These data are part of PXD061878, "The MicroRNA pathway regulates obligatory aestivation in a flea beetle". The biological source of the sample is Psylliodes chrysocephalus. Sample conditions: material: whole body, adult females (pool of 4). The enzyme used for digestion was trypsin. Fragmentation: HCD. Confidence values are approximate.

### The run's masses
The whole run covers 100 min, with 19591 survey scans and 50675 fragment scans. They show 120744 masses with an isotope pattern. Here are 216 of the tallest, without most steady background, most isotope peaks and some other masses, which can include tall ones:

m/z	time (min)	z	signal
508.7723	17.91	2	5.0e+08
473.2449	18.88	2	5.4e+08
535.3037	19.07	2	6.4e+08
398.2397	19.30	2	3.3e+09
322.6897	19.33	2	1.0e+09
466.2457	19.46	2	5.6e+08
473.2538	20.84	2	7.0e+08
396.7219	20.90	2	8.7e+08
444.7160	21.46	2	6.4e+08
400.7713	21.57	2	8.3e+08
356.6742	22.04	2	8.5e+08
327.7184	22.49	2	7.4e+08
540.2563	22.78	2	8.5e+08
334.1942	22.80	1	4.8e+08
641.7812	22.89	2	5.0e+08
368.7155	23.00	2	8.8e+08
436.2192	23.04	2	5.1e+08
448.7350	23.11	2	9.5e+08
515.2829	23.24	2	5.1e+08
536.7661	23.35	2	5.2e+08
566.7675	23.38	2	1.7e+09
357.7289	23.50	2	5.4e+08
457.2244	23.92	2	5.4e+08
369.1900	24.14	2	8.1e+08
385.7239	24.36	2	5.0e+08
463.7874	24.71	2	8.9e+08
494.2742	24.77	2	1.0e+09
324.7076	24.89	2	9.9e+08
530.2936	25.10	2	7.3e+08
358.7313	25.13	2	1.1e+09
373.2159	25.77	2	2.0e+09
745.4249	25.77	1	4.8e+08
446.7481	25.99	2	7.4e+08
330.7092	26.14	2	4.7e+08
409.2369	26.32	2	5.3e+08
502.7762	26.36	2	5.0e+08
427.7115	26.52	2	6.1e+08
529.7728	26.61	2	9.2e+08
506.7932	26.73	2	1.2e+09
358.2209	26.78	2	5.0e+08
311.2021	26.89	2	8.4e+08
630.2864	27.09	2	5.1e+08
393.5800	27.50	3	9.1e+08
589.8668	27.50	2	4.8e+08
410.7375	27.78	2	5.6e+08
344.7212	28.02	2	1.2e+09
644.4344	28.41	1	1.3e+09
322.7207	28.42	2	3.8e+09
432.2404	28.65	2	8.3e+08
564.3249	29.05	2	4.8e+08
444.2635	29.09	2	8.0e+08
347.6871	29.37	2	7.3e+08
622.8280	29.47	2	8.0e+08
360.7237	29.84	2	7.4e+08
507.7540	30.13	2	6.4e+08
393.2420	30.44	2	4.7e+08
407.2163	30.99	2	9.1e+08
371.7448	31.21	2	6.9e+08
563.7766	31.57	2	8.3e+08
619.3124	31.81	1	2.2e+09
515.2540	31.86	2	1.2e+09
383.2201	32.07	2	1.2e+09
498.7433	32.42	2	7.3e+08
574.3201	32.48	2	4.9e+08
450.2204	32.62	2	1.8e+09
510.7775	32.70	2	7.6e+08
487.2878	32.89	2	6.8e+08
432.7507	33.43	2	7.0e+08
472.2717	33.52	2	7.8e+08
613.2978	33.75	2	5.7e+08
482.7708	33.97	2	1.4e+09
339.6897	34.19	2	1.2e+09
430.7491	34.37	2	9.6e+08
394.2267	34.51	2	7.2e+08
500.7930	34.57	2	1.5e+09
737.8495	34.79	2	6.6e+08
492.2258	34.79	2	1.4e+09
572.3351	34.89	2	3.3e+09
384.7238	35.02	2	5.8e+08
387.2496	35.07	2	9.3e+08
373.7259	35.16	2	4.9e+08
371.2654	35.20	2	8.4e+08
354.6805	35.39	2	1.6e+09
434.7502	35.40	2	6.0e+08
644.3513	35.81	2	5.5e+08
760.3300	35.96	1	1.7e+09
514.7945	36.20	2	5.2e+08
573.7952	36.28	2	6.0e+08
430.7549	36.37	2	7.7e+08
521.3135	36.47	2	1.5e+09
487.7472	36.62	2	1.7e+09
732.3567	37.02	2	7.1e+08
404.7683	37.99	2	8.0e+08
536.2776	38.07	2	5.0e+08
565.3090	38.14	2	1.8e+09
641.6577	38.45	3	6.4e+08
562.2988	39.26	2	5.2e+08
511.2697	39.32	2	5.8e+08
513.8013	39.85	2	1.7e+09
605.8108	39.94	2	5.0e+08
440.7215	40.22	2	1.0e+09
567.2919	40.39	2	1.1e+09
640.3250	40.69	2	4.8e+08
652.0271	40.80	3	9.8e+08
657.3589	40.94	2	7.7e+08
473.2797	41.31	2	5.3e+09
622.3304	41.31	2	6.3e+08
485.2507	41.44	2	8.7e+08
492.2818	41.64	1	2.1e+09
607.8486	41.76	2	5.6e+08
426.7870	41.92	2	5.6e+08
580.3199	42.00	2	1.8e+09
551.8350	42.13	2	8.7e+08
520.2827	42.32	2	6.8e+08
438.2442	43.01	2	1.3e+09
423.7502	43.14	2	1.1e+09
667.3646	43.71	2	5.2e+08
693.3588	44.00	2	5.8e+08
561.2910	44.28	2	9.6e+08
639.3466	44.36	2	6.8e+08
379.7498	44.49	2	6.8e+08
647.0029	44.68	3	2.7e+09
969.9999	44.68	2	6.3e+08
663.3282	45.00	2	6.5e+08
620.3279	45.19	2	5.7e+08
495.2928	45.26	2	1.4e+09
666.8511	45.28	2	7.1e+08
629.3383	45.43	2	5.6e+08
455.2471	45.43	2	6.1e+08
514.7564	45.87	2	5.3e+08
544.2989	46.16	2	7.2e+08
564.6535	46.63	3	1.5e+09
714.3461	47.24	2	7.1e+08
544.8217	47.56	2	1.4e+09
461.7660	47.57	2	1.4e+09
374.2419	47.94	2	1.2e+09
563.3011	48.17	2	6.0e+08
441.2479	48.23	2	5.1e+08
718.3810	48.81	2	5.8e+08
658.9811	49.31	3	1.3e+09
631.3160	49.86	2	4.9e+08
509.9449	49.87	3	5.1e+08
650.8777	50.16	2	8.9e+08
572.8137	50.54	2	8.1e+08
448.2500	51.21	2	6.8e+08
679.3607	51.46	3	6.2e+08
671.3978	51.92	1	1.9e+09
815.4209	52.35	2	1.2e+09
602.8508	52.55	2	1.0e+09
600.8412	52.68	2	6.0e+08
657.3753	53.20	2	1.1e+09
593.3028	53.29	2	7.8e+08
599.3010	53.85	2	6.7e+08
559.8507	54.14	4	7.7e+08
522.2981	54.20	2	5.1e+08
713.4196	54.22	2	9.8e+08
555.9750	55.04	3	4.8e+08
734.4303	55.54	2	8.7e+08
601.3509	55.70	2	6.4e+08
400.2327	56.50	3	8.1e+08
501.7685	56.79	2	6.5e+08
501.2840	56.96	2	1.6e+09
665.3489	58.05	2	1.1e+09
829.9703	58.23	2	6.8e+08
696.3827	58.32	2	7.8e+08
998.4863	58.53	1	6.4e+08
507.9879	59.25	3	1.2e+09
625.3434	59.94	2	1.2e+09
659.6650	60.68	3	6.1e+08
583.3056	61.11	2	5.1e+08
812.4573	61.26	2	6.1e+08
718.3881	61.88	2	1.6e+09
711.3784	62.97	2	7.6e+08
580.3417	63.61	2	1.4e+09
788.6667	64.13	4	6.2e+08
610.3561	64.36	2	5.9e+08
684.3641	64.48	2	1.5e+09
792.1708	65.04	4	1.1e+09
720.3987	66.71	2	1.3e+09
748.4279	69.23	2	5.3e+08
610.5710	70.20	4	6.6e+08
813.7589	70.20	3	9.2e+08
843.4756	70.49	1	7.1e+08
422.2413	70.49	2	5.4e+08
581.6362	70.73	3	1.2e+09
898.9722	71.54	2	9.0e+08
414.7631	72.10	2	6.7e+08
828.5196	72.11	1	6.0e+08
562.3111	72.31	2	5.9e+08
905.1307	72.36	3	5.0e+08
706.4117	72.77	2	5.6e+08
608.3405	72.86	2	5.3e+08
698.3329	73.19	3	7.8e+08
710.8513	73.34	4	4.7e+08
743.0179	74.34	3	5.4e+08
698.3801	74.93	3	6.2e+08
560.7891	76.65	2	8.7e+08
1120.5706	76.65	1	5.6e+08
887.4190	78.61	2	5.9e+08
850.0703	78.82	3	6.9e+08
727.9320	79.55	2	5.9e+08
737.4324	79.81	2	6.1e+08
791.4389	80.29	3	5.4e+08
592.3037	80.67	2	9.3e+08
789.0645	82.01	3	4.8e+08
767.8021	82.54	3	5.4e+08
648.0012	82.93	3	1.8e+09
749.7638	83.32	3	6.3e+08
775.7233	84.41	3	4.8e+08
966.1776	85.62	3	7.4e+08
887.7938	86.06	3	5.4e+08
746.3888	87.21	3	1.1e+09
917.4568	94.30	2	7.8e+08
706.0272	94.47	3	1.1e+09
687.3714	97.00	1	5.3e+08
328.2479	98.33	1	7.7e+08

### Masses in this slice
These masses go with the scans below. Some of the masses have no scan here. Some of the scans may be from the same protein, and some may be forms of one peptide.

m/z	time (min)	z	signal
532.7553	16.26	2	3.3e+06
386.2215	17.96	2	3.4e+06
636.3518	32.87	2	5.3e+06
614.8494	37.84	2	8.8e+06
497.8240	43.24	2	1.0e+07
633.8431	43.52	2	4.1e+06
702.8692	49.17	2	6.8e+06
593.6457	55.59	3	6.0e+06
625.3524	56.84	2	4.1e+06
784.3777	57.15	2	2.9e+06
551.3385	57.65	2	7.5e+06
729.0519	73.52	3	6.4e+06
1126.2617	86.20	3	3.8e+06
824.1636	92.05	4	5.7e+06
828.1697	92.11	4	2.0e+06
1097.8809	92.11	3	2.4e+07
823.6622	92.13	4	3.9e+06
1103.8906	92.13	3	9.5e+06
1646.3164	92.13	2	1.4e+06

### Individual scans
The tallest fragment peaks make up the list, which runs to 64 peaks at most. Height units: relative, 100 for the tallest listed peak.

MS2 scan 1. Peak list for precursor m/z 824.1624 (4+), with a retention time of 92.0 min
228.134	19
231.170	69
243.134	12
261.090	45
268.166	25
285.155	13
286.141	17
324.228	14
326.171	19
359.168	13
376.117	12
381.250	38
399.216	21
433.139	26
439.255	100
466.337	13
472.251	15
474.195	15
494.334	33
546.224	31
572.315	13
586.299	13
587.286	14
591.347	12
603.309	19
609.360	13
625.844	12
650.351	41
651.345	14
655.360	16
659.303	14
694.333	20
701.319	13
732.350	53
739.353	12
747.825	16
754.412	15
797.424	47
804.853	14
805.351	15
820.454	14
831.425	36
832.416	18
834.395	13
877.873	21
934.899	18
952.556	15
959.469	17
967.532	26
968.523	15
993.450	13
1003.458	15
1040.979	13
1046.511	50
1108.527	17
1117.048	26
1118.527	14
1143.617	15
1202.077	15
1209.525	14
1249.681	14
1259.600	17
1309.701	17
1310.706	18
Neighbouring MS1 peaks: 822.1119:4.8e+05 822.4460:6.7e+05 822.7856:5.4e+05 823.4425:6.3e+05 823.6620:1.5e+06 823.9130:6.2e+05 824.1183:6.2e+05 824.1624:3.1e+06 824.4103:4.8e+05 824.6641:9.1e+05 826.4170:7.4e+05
Ranking:
#1 GLPLIDPNFINPSQMHLPSDSEIGDMEIIV via the M+2 peak (confidence 80%)
#2 GLPLIDPNFIN[Deamidated]PSQMHLPSDSEIGDMEIIV via the M+1 peak (confidence 10%)
#3 something unlisted (confidence 10%)
The 1 Da shift has two readings: isotope or deamidation.
Protein: NADH dehydrogenase [ubiquinone] 1 beta subcomplex subunit 11, mitochondrial (PSYICH_LOCUS2101, A0A9P0CDV6)
Assigned peaks, taking the likeliest candidate: 231.170 is y2, 268.166 is b3, 381.250 is b4, 466.337 is a5, 494.334 is b5, 591.347 is b6-H2O, 609.360 is b6, 820.454 is b8, 967.532 is b9, 1040.979 is y19-NH3^2, 1202.077 is b22^2

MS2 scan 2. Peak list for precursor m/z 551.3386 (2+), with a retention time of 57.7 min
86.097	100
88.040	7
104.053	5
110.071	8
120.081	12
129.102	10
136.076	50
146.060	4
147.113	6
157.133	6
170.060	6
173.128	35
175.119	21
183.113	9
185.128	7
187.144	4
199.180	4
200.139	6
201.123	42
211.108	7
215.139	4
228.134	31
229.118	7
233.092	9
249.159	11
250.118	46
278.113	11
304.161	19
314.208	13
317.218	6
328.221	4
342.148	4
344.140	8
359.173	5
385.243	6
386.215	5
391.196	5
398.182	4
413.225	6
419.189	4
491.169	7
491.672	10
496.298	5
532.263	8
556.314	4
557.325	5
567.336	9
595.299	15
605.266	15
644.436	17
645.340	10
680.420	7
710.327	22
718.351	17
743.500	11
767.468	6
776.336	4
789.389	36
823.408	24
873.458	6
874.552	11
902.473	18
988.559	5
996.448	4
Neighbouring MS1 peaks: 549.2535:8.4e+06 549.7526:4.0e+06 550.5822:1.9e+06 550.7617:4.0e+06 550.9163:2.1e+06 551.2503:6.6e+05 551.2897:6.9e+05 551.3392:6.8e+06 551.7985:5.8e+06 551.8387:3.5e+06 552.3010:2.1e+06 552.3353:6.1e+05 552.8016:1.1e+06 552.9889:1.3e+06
Ranking:
#1 INMVTLLVAK (confidence 99%)
Protein: Ankyrin (PSYICH_LOCUS1177, A0A9P0G6T4)
Assigned peaks: 86.097 is L/I immonium, 104.053 is M immonium, 129.102 is y1-H2O, 147.113 is y1, 200.139 is a2, 201.123 is y2-NH3, 211.108 is b2-NH3, 228.134 is b2, 314.208 is y6-NH3^2, 317.218 is y3, 328.221 is internal TLL, 342.148 is b3-NH3, 359.173 is b3, 644.436 is y6, 743.500 is y7, 874.552 is y8
Apparently also in the isolation window: SLIALWDER, charge 2, m/z 551.80; its peaks: 175.119 is y1, 304.161 is y2, 385.243 is b4, 419.189 is y3, 605.266 is y4, 718.351 is y5, 789.389 is y6, 902.473 is y7

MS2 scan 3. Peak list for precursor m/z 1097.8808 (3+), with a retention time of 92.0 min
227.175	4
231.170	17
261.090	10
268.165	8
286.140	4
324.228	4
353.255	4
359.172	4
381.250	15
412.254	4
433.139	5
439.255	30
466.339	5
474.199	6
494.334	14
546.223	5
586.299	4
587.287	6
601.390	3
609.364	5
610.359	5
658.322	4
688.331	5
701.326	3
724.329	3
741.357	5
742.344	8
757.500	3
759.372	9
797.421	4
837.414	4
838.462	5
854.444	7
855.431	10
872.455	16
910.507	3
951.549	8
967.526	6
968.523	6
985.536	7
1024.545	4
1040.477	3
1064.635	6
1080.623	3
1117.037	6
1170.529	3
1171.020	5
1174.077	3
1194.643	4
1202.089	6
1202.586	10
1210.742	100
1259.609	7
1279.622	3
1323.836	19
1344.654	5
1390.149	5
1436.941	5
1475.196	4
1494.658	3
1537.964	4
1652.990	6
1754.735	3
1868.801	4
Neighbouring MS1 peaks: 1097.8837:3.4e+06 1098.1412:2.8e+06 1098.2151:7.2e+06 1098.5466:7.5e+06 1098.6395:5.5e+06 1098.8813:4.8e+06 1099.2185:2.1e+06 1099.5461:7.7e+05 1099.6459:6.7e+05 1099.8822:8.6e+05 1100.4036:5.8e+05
Ranking:
#1 GLPLIDPNFINPSQMHLPSDSEIGDMEIIV (confidence 90%)
Protein: NADH dehydrogenase [ubiquinone] 1 beta subcomplex subunit 11, mitochondrial (PSYICH_LOCUS2101, A0A9P0CDV6)
Assigned peaks: 231.170 is y2, 268.165 is b3, 353.255 is a4, 381.250 is b4, 466.339 is a5, 494.334 is b5, 609.364 is b6, 967.526 is b9, 968.523 is b9 isotope, 1194.643 is b11, 1202.089 is b22^2, 1202.586 is b22^2 isotope, 1344.654 is b25^2
Apparently also in the isolation window: LALNMDTLIPATALGVVELIK, charge 2, m/z 1098.14; its peaks: 412.254 is b4, 601.390 is y5, 658.322 is b6, 759.372 is b7, 872.455 is b8, 985.536 is b9, 1210.742 is y12, 1537.964 is y15, 1652.990 is y16

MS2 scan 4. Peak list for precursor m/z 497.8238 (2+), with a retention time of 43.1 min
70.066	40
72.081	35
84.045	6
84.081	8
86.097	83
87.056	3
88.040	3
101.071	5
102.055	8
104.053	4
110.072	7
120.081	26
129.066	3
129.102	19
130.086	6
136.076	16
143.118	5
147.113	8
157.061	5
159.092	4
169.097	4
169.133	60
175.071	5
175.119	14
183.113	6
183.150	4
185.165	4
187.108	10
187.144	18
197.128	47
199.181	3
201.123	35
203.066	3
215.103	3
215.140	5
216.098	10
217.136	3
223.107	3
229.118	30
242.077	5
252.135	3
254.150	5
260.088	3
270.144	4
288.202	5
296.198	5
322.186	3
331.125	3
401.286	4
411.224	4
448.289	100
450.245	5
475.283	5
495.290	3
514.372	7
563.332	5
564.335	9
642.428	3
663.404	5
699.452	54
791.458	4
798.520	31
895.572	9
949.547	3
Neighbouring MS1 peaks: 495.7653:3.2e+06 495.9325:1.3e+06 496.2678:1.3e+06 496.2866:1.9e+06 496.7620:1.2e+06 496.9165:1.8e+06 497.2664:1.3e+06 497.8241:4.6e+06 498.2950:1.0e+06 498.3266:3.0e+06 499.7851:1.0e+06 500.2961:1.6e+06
Ranking:
#1 VPVGQLLLR (confidence 99%)
Protein: Ankyrin (PSYICH_LOCUS1177, A0A9P0G6T4)
Assigned peaks: 70.066 is P immonium, 72.081 is V immonium, 84.045 is Q-NH3 immonium, 86.097 is L/I immonium, 101.071 is Q immonium, 169.133 is a2, 175.119 is y1, 197.128 is b2, 254.150 is internal PVG, 288.202 is y2, 296.198 is b3, 401.286 is y3, 448.289 is y8^2, 495.290 is internal PVGQL, 514.372 is y4, 642.428 is y5, 699.452 is y6, 798.520 is y7, 895.572 is y8

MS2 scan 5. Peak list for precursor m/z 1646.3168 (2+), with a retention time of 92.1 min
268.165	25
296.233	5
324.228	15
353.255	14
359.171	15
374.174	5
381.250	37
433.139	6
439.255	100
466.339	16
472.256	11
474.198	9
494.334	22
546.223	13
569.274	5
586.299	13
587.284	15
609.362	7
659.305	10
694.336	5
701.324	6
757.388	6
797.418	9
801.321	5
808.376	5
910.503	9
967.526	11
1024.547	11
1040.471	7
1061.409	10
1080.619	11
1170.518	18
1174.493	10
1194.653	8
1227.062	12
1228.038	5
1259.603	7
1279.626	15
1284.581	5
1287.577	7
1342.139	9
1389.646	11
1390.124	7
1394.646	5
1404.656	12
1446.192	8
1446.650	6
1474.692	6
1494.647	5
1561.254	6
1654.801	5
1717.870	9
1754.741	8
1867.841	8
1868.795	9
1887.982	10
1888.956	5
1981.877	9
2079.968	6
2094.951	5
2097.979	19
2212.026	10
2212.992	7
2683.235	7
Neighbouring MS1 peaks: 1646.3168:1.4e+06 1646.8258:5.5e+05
The same neutral mass as scan 3, in a different charge state and at about the same time. The peaks in common include scan 3's b3, b4, b5, b6, b9 and b11.
Ranking:
#1 GLPLIDPNFINPSQMHLPSDSEIGDMEIIV (confidence 90%)
Protein: NADH dehydrogenase [ubiquinone] 1 beta subcomplex subunit 11, mitochondrial (PSYICH_LOCUS2101, A0A9P0CDV6)
Assigned peaks: 268.165 is b3, 324.228 is internal LPL, 353.255 is a4, 359.171 is internal PNF, 374.174 is internal MEI, 381.250 is b4, 433.139 is internal GDME, 439.255 is internal PLID, 466.339 is a5, 472.256 is internal PNFI, 474.198 is internal DPNF, 494.334 is b5, 586.299 is internal PNFIN, 609.362 is b6, 694.336 is internal PSQMHL, 967.526 is b9, 1080.619 is b10, 1194.653 is b11, 1342.139 is y24^2, 1404.656 is y13, 1474.692 is b27^2, 1561.254 is y28^2, 1654.801 is y15, 1887.982 is b17, 2079.968 is y19-H2O, 2097.979 is y19, 2212.026 is y20

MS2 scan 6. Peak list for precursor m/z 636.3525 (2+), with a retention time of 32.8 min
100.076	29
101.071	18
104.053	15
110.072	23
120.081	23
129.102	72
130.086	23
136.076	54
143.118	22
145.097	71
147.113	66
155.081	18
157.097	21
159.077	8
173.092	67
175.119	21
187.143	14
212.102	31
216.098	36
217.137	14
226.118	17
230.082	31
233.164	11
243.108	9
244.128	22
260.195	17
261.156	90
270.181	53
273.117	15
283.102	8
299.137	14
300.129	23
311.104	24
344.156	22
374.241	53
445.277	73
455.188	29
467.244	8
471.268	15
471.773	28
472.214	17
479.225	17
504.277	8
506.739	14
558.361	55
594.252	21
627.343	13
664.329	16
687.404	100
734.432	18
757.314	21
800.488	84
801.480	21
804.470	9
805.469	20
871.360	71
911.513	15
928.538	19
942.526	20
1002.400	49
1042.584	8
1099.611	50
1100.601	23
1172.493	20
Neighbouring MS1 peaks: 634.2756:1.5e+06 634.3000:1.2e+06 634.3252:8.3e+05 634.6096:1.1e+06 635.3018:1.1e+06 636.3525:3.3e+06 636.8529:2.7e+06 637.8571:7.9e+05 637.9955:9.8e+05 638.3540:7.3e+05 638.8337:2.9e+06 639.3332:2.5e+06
Ranking:
#1 ATGNQLELALNK (confidence 99%)
Protein: Ankyrin (PSYICH_LOCUS1177, A0A9P0G6T4)
Assigned peaks: 101.071 is Q immonium, 129.102 is y1-H2O, 130.086 is y1-NH3, 145.097 is a2, 147.113 is y1, 155.081 is b2-H2O, 159.077 is internal TG, 173.092 is b2, 212.102 is b3-H2O, 243.108 is internal NQ, 244.128 is y2-NH3, 261.156 is y2, 273.117 is internal TGN, 300.129 is internal GNQ, 344.156 is b4, 374.241 is y3, 445.277 is y4, 455.188 is b5-NH3, 472.214 is b5, 558.361 is y5, 627.343 is precursor-H2O^2, 687.404 is y6, 800.488 is y7, 911.513 is y8-NH3, 928.538 is y8, 1042.584 is y9, 1099.611 is y10
Apparently also in the isolation window: VGLMNYDNSMK, charge 2, m/z 636.29; its peaks: 157.097 is b2, 270.181 is b3, 479.225 is y4, 594.252 is y5, 757.314 is y6, 871.360 is y7, 1002.400 is y8

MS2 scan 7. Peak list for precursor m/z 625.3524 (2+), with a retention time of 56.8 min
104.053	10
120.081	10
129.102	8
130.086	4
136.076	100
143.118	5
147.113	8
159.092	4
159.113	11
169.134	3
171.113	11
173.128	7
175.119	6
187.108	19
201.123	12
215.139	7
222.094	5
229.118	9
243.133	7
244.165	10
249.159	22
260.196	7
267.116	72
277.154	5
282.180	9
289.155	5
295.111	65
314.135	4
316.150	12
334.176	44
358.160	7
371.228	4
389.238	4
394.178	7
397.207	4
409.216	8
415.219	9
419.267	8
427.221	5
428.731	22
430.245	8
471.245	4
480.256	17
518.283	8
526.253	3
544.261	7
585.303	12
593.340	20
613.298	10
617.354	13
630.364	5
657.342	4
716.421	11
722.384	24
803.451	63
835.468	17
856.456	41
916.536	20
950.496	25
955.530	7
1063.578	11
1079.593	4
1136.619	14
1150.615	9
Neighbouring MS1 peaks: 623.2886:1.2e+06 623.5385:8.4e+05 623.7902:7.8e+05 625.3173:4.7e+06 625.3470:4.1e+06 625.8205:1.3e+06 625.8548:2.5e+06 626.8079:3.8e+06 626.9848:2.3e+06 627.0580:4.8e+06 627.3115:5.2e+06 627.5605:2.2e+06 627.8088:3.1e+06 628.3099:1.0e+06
Ranking:
#1 LGYISVVEELK (confidence 90%)
Protein: Ankyrin (PSYICH_LOCUS1177, A0A9P0G6T4)
Assigned peaks: 129.102 is y1-H2O, 130.086 is y1-NH3, 136.076 is Y immonium, 143.118 is a2, 147.113 is y1, 171.113 is b2, 260.196 is y2, 334.176 is b3, 358.160 is internal VEE, 371.228 is y3-H2O, 389.238 is y3, 471.245 is internal VEEL, 518.283 is y4, 617.354 is y5, 716.421 is y6, 803.451 is y7, 916.536 is y8, 1079.593 is y9, 1136.619 is y10
Apparently also in the isolation window: VSLDLEIAAYR, charge 2, m/z 625.34; its peaks: 175.119 is y1, 187.108 is b2, 409.216 is y3, 415.219 is b4, 480.256 is y4, 593.340 is y5, 657.342 is b6, 722.384 is y6, 835.468 is y7, 950.496 is y8, 1063.578 is y9, 1150.615 is y10

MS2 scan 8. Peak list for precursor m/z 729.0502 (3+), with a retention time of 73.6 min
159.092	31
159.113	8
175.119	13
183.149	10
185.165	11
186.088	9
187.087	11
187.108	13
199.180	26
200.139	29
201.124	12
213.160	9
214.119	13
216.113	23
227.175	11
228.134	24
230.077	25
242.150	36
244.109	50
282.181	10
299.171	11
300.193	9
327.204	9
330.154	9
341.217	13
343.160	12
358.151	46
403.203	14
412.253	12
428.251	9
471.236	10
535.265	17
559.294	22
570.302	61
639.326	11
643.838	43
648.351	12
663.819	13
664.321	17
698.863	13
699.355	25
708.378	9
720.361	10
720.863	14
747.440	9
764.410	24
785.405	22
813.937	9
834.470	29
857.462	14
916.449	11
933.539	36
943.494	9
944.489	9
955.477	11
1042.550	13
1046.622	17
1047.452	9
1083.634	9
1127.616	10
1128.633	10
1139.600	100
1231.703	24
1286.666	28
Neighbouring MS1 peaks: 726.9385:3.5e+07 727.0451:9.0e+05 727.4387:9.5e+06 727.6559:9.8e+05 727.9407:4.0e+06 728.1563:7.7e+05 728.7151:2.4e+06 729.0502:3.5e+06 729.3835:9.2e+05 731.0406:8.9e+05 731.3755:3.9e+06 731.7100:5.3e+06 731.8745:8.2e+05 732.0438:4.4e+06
Ranking:
#1 GWNLSVLQFPSGIHIC[Carbamidomethyl]VTR via the M+1 peak (confidence 99%)
Protein: sphinganine-1-phosphate aldolase (PSYICH_LOCUS7187, A0A9P0CQL3)
Assigned peaks: 159.092 is W immonium, 159.113 is internal SV-CO, 175.119 is y1, 185.165 is internal VL-CO, 187.108 is internal SV, 200.139 is internal NL-CO, 201.124 is internal LS, 213.160 is internal VL, 216.113 is a2, 228.134 is internal NL, 242.150 is internal LQ, 244.109 is b2, 282.181 is internal LSV-H2O, 300.193 is internal LSV, 330.154 is a3, 341.217 is internal VLQ, 358.151 is b3, 428.251 is internal SVLQ, 471.236 is b4, 535.265 is y4, 570.302 is y10^2, 639.326 is b6-H2O, 643.838 is y11^2, 648.351 is y5, 698.863 is y12-H2O^2, 699.355 is y12-NH3^2, 764.410 is y13^2, 785.405 is y6, 813.937 is y14^2, 857.462 is y15^2, 1042.550 is y9, 1139.600 is y10, 1286.666 is b12

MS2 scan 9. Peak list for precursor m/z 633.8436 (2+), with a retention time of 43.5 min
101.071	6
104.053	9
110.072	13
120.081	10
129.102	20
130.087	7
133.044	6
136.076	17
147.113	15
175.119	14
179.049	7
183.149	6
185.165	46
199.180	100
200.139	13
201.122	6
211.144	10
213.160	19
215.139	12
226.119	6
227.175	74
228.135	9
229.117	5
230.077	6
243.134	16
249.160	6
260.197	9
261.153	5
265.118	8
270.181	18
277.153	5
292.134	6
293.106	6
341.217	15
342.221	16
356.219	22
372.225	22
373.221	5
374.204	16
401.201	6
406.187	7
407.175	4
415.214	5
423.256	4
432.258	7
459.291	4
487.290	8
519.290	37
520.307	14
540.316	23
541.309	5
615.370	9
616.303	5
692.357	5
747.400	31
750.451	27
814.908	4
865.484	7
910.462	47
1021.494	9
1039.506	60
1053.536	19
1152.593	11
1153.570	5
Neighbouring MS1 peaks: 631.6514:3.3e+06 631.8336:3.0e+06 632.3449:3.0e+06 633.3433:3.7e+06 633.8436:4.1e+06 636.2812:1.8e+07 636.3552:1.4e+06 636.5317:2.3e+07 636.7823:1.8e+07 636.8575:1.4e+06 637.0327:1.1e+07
Ranking:
#1 ILEYLDSGTVR via the M+1 peak (confidence 99%)
Protein: Ankyrin (PSYICH_LOCUS1177, A0A9P0G6T4)
Assigned peaks: 136.076 is Y immonium, 175.119 is y1, 199.180 is a2, 201.122 is internal TV, 215.139 is internal LE-CO, 227.175 is b2, 229.117 is internal LD, 243.134 is internal LE, 356.219 is b3, 374.204 is y7^2, 432.258 is y4, 519.290 is b4, 616.303 is y6-H2O, 747.400 is b6, 910.462 is y8, 1021.494 is y9-H2O, 1039.506 is y9, 1152.593 is y10

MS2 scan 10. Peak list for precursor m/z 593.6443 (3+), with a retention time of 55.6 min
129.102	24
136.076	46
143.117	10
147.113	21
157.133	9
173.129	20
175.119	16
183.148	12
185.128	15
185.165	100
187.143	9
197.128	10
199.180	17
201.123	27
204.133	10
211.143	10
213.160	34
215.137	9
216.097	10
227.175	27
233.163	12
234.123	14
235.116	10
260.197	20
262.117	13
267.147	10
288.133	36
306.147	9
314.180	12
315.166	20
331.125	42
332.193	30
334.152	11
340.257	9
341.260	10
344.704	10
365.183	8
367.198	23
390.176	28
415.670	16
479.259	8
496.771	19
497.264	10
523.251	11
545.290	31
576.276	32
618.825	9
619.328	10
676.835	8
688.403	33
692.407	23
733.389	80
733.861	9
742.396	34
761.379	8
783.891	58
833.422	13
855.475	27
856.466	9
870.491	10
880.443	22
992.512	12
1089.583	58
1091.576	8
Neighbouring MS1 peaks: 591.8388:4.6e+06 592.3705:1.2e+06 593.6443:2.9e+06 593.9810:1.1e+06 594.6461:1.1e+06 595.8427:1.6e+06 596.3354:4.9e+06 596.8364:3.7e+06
Ranking:
#1 IVTNDFPHYFAVISR (confidence 99%)
Protein: Ankyrin (PSYICH_LOCUS1177, A0A9P0G6T4)
Assigned peaks: 136.076 is Y immonium, 175.119 is y1, 185.165 is a2, 213.160 is b2, 315.166 is internal VTN, 331.125 is internal TND, 496.771 is y8^2, 545.290 is y9^2, 618.825 is y10^2, 619.328 is y10^2 isotope, 692.407 is y6, 783.891 is y13^2, 833.422 is y14^2, 855.475 is y7, 992.512 is y8, 1089.583 is y9

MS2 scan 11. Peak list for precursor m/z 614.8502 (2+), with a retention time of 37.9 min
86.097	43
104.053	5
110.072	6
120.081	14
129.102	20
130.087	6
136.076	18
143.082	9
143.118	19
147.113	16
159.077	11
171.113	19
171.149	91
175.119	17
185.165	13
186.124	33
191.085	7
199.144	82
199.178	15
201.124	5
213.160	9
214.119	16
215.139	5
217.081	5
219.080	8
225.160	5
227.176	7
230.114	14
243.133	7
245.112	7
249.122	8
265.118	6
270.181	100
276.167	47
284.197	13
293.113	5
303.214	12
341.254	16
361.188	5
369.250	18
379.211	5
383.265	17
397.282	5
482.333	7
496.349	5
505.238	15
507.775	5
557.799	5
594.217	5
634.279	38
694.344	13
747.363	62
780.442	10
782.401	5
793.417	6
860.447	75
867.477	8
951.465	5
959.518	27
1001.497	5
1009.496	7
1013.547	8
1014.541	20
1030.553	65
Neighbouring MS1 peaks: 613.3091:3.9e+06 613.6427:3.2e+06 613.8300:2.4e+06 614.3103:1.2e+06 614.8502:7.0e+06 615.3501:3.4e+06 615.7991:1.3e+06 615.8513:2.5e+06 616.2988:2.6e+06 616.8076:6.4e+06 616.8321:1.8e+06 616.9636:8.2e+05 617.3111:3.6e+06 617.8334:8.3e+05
Ranking:
#1 VVAVLLENDTR (confidence 99%)
Protein: Ankyrin (PSYICH_LOCUS1177, A0A9P0G6T4)
Assigned peaks: 86.097 is L/I immonium, 143.118 is internal VA-CO, 171.113 is internal VA, 171.149 is a2, 175.119 is y1, 185.165 is internal VL-CO, 199.144 is b2, 213.160 is internal VL, 215.139 is internal LE-CO, 217.081 is internal DT, 227.176 is internal LL, 243.133 is internal LE, 270.181 is b3, 276.167 is y2, 284.197 is internal AVL, 341.254 is a4, 369.250 is b4, 383.265 is internal VAVL, 397.282 is internal AVLL, 482.333 is b5, 505.238 is y4, 634.279 is y5, 747.363 is y6, 860.447 is y7, 959.518 is y8, 1030.553 is y9

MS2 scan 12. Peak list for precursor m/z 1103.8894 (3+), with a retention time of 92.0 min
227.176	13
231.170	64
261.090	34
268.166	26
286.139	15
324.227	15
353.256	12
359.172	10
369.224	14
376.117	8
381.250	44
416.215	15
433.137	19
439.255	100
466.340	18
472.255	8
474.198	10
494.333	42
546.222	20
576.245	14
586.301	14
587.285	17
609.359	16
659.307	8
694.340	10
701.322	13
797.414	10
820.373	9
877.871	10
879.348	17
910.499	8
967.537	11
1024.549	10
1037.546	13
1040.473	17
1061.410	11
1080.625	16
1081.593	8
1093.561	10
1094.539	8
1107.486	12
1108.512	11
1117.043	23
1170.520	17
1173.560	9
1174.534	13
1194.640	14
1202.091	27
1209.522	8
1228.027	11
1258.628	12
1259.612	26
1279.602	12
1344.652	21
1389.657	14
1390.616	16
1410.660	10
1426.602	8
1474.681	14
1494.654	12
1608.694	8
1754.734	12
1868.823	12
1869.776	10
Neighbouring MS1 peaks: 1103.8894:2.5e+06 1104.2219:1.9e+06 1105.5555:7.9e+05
Ranking:
#1 GLPLIDPNFINPSQMHLPSDSEIGDM[Oxidation]EIIV via the M+2 peak (confidence 85%)
#2 something unlisted (confidence 15%)
Protein: NADH dehydrogenase [ubiquinone] 1 beta subcomplex subunit 11, mitochondrial (PSYICH_LOCUS2101, A0A9P0CDV6)
Assigned peaks: 231.170 is y2, 268.166 is b3, 286.139 is internal IGD, 324.227 is internal LPL, 353.256 is a4, 359.172 is internal PNF, 381.250 is b4, 439.255 is internal PLID, 466.340 is a5, 472.255 is internal PNFI, 474.198 is internal DPNF, 494.333 is b5, 586.301 is internal PNFIN, 609.359 is b6, 1202.091 is b22^2, 1258.628 is b23^2, 1344.652 is b25^2

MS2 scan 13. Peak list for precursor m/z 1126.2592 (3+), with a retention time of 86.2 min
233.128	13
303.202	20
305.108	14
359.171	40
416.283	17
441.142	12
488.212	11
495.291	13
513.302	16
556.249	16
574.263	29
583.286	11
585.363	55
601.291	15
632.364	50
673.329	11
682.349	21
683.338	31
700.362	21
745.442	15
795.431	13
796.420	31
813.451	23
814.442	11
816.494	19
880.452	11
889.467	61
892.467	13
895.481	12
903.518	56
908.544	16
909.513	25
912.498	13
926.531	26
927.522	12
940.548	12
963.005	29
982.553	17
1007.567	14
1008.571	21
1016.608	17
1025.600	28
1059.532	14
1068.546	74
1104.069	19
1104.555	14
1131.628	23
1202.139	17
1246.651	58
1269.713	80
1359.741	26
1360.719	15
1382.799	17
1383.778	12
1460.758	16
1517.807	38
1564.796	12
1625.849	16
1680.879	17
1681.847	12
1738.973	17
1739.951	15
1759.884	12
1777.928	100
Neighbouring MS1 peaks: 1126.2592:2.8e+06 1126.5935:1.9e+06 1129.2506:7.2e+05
Ranking:
#1 AINSNTVLLVGSAPNFPYGTIDDISAISELGVK via the M+1 peak (confidence 98%)
Protein: sphinganine-1-phosphate aldolase (PSYICH_LOCUS7187, A0A9P0CQL3)
Assigned peaks: 303.202 is y3, 359.171 is internal PNF, 416.283 is y4, 583.286 is b6-H2O, 601.291 is b6, 632.364 is y6, 682.349 is b7-H2O, 683.338 is b7-NH3, 700.362 is b7, 745.442 is y7, 795.431 is b8-H2O, 796.420 is b8-NH3, 813.451 is b8, 816.494 is y8, 880.452 is y17-H2O^2, 889.467 is y17^2, 903.518 is y9, 909.513 is b9-NH3, 926.531 is b9, 963.005 is y18^2, 1008.571 is b10-NH3, 1016.608 is y10, 1025.600 is b10, 1059.532 is y20-H2O^2, 1068.546 is y20^2, 1104.069 is y21^2, 1131.628 is y11, 1246.651 is y12, 1359.741 is y13, 1517.807 is y15, 1680.879 is y16, 1759.884 is y17-H2O, 1777.928 is y17

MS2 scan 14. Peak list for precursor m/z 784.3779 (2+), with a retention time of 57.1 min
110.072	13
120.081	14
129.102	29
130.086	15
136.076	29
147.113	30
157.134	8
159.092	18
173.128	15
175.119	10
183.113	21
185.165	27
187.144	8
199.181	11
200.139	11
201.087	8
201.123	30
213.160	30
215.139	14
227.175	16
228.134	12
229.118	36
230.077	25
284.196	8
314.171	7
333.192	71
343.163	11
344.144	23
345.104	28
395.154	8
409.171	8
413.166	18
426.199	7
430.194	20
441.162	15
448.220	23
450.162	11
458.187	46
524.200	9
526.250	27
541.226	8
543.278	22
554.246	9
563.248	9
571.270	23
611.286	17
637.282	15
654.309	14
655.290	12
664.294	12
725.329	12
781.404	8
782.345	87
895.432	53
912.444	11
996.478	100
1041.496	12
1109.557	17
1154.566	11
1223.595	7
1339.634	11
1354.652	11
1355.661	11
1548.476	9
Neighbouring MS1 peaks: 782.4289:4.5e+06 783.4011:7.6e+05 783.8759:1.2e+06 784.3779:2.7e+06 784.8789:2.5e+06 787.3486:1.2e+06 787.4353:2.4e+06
Ranking:
#1 LDDNLTLGNYDWK via the M+1 peak (confidence 99%)
Protein: sphinganine-1-phosphate aldolase (PSYICH_LOCUS7187, A0A9P0CQL3)
Assigned peaks: 129.102 is y1-H2O, 130.086 is y1-NH3, 136.076 is Y immonium, 147.113 is y1, 159.092 is W immonium, 187.144 is internal LT-CO, 200.139 is internal NL-CO, 201.123 is a2, 215.139 is internal LT, 228.134 is internal NL, 229.118 is b2, 230.077 is internal DN, 333.192 is y2, 343.163 is internal DNL, 344.144 is b3, 345.104 is internal DDN, 430.194 is a4, 441.162 is b4-NH3, 448.220 is y3, 450.162 is internal GNYD, 458.187 is b4, 543.278 is a5, 554.246 is b5-NH3, 571.270 is b5, 611.286 is y4, 654.309 is b6-H2O, 655.290 is b6-NH3, 725.329 is y5, 782.345 is y6, 895.432 is y7, 996.478 is y8, 1109.557 is y9, 1223.595 is y10

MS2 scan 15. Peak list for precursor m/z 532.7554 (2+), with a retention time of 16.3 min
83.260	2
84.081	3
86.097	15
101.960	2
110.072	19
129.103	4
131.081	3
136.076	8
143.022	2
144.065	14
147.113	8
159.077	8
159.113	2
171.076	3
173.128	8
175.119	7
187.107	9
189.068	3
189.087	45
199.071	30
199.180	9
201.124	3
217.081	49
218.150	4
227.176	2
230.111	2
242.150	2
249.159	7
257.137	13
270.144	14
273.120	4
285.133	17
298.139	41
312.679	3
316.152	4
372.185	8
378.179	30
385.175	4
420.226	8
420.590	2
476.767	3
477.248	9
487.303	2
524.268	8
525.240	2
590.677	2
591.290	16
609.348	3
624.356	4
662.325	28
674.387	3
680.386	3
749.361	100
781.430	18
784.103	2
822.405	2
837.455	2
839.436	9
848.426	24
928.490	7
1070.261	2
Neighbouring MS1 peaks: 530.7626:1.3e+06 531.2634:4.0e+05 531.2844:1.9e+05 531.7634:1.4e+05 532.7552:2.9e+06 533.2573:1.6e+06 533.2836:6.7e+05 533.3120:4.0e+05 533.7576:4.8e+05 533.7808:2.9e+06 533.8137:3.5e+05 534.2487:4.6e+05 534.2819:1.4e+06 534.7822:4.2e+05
Ranking:
#1 DTVSANVC[Carbamidomethyl]AK (confidence 99%)
Protein: NADH dehydrogenase [ubiquinone] 1 beta subcomplex subunit 11, mitochondrial (PSYICH_LOCUS2101, A0A9P0CDV6)
Assigned peaks: 84.081 is K-NH3 immonium, 129.103 is y1-H2O, 131.081 is internal SA-CO, 147.113 is y1, 159.077 is internal SA, 159.113 is internal VS-CO, 187.107 is internal VS, 189.087 is a2, 199.071 is b2-H2O, 201.124 is y2-NH3, 217.081 is b2, 218.150 is y2, 273.120 is internal SAN, 298.139 is b3-H2O, 316.152 is b3, 372.185 is internal VSAN, 378.179 is y3, 385.175 is b4-H2O, 477.248 is y4, 591.290 is y5, 662.325 is y6, 749.361 is y7, 848.426 is y8

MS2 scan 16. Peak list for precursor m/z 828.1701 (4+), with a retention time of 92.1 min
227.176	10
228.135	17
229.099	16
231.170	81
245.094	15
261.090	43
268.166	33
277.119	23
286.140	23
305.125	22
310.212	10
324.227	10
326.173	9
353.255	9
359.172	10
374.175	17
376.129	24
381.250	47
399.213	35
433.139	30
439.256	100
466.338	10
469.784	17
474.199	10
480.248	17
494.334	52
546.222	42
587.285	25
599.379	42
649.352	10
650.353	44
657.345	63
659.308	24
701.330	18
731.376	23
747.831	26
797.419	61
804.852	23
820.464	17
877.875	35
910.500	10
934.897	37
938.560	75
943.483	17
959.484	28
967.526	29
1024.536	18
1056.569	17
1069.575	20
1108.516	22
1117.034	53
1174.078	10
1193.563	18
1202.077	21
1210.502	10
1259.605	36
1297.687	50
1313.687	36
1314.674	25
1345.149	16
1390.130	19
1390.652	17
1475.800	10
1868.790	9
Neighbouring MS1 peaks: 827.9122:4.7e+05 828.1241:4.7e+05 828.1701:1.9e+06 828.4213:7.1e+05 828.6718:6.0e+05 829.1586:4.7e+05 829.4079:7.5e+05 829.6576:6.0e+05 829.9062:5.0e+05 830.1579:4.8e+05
Ranking:
#1 GLPLIDPNFINPSQMHLPSDSEIGDM[Oxidation]EIIV via the M+2 peak (confidence 35%)
#2 GLPLIDPNFINPSQM[Oxidation]HLPSDSEIGDMEIIV via the M+2 peak (confidence 20%)
#3 something unlisted (confidence 45%)
These differ only in where the modification sits.
Protein: NADH dehydrogenase [ubiquinone] 1 beta subcomplex subunit 11, mitochondrial (PSYICH_LOCUS2101, A0A9P0CDV6), if the peptide is right
Assigned peaks, taking the likeliest candidate: 231.170 is y2, 268.166 is b3, 353.255 is a4, 381.250 is b4, 466.338 is a5, 494.334 is b5, 820.464 is b8, 967.526 is b9, 1193.563 is b22-NH3^2, 1202.077 is b22^2, 1259.605 is y12-CH4SO

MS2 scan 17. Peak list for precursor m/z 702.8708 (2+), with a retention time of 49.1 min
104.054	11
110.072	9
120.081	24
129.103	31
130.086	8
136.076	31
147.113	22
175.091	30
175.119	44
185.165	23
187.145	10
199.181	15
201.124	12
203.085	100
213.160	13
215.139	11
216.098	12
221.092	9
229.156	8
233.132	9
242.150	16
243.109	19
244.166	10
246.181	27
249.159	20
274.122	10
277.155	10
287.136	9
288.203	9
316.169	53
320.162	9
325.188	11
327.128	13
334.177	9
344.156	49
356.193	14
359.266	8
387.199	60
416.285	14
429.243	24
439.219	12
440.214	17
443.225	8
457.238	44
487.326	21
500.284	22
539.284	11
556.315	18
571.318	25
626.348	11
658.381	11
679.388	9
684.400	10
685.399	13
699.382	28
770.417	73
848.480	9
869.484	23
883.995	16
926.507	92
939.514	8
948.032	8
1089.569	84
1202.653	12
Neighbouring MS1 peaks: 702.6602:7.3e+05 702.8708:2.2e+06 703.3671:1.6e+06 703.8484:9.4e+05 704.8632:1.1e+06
Ranking:
#1 MAIYGVAQALPDR (confidence 99%)
Protein: sphinganine-1-phosphate aldolase (PSYICH_LOCUS7187, A0A9P0CQL3)
Assigned peaks: 104.054 is M immonium, 136.076 is Y immonium, 175.091 is a2, 175.119 is y1, 203.085 is b2, 221.092 is internal YG, 249.159 is internal IY-CO, 277.155 is internal IY, 316.169 is b3, 320.162 is internal YGV, 334.177 is internal IYG, 356.193 is internal GVAQ, 387.199 is y3, 500.284 is y4, 571.318 is y5, 699.382 is y6, 770.417 is y7, 869.484 is y8, 926.507 is y9, 1089.569 is y10, 1202.653 is y11

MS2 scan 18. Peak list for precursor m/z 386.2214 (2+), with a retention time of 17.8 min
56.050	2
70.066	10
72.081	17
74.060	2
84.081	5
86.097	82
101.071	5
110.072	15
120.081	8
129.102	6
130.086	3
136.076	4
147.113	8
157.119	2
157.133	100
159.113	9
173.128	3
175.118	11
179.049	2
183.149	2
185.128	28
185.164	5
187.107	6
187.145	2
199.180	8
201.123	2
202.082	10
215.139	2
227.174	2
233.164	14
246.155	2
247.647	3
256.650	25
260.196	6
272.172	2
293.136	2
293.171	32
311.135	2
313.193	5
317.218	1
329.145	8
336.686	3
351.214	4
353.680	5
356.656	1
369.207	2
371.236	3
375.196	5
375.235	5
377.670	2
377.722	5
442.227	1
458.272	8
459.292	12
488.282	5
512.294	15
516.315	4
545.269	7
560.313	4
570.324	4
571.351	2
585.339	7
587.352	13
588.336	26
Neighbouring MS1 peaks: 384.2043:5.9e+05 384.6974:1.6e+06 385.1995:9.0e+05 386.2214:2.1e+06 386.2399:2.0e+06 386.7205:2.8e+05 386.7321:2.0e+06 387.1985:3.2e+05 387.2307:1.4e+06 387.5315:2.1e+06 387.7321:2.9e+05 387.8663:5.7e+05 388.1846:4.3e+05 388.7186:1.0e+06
Ranking:
#1 VSPLEAR (confidence 90%)
Protein: Ankyrin (PSYICH_LOCUS1177, A0A9P0G6T4)
Assigned peaks: 70.066 is P immonium, 72.081 is V immonium, 86.097 is L/I immonium, 159.113 is a2, 175.118 is y1, 187.107 is b2, 246.155 is y2, 293.171 is y5^2, 336.686 is y6^2, 375.196 is y3, 488.282 is y4, 585.339 is y5

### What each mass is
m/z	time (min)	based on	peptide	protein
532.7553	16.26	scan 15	DTVSANVC[Carbamidomethyl]AK	NADH dehydrogenase [ubiquinone] 1 beta subcomplex subunit 11, mitochondrial (A0A9P0CDV6)
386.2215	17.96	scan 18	VSPLEAR	Ankyrin (A0A9P0G6T4)
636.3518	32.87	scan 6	ATGNQLELALNK	Ankyrin (A0A9P0G6T4)
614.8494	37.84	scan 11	VVAVLLENDTR	Ankyrin (A0A9P0G6T4)
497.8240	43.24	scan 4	VPVGQLLLR	Ankyrin (A0A9P0G6T4)
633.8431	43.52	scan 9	ILEYLDSGTVR via the M+1 peak	Ankyrin (A0A9P0G6T4)
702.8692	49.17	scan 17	MAIYGVAQALPDR	sphinganine-1-phosphate aldolase (A0A9P0CQL3)
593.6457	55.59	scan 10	IVTNDFPHYFAVISR	Ankyrin (A0A9P0G6T4)
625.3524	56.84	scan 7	LGYISVVEELK	Ankyrin (A0A9P0G6T4)
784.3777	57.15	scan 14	LDDNLTLGNYDWK via the M+1 peak	sphinganine-1-phosphate aldolase (A0A9P0CQL3)
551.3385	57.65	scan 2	INMVTLLVAK	Ankyrin (A0A9P0G6T4)
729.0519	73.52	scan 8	GWNLSVLQFPSGIHIC[Carbamidomethyl]VTR via the M+1 peak	sphinganine-1-phosphate aldolase (A0A9P0CQL3)
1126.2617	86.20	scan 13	AINSNTVLLVGSAPNFPYGTIDDISAISELGVK via the M+1 peak	sphinganine-1-phosphate aldolase (A0A9P0CQL3)
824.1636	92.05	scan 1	GLPLIDPNFINPSQMHLPSDSEIGDMEIIV via the M+2 peak (uncertain)	NADH dehydrogenase [ubiquinone] 1 beta subcomplex subunit 11, mitochondrial (A0A9P0CDV6)
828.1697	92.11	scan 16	GLPLIDPNFINPSQMHLPSDSEIGDM[Oxidation]EIIV via the M+2 peak (only a guess)	NADH dehydrogenase [ubiquinone] 1 beta subcomplex subunit 11, mitochondrial (A0A9P0CDV6), if the peptide is right
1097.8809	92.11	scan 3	GLPLIDPNFINPSQMHLPSDSEIGDMEIIV	NADH dehydrogenase [ubiquinone] 1 beta subcomplex subunit 11, mitochondrial (A0A9P0CDV6)
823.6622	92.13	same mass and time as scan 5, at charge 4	GLPLIDPNFINPSQMHLPSDSEIGDMEIIV	NADH dehydrogenase [ubiquinone] 1 beta subcomplex subunit 11, mitochondrial (A0A9P0CDV6)
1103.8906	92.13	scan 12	GLPLIDPNFINPSQMHLPSDSEIGDM[Oxidation]EIIV via the M+2 peak	NADH dehydrogenase [ubiquinone] 1 beta subcomplex subunit 11, mitochondrial (A0A9P0CDV6)
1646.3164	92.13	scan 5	GLPLIDPNFINPSQMHLPSDSEIGDMEIIV	NADH dehydrogenase [ubiquinone] 1 beta subcomplex subunit 11, mitochondrial (A0A9P0CDV6)

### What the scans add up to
- Scans 1, 3, 5, 12 and 15: 2 peptides of NADH dehydrogenase [ubiquinone] 1 beta subcomplex subunit 11, mitochondrial (PSYICH_LOCUS2101, A0A9P0CDV6). These scans cover residues 30-39 and 109-138 of its 138 residues. Scan 16 may belong here too.
- Scans 2, 4, 6, 7, 9, 10, 11 and 18: 8 peptides of Ankyrin (PSYICH_LOCUS1177, A0A9P0G6T4). These scans cover residues 29-39, 162-172, 255-264, 684-692, 780-790, 1095-1109, 1291-1297 and 1504-1515 of its 2198 residues.
- Scans 8, 13, 14 and 17: 4 peptides of sphinganine-1-phosphate aldolase (PSYICH_LOCUS7187, A0A9P0CQL3). These scans cover residues 118-130, 266-298, 461-479 and 513-525 of its 547 residues.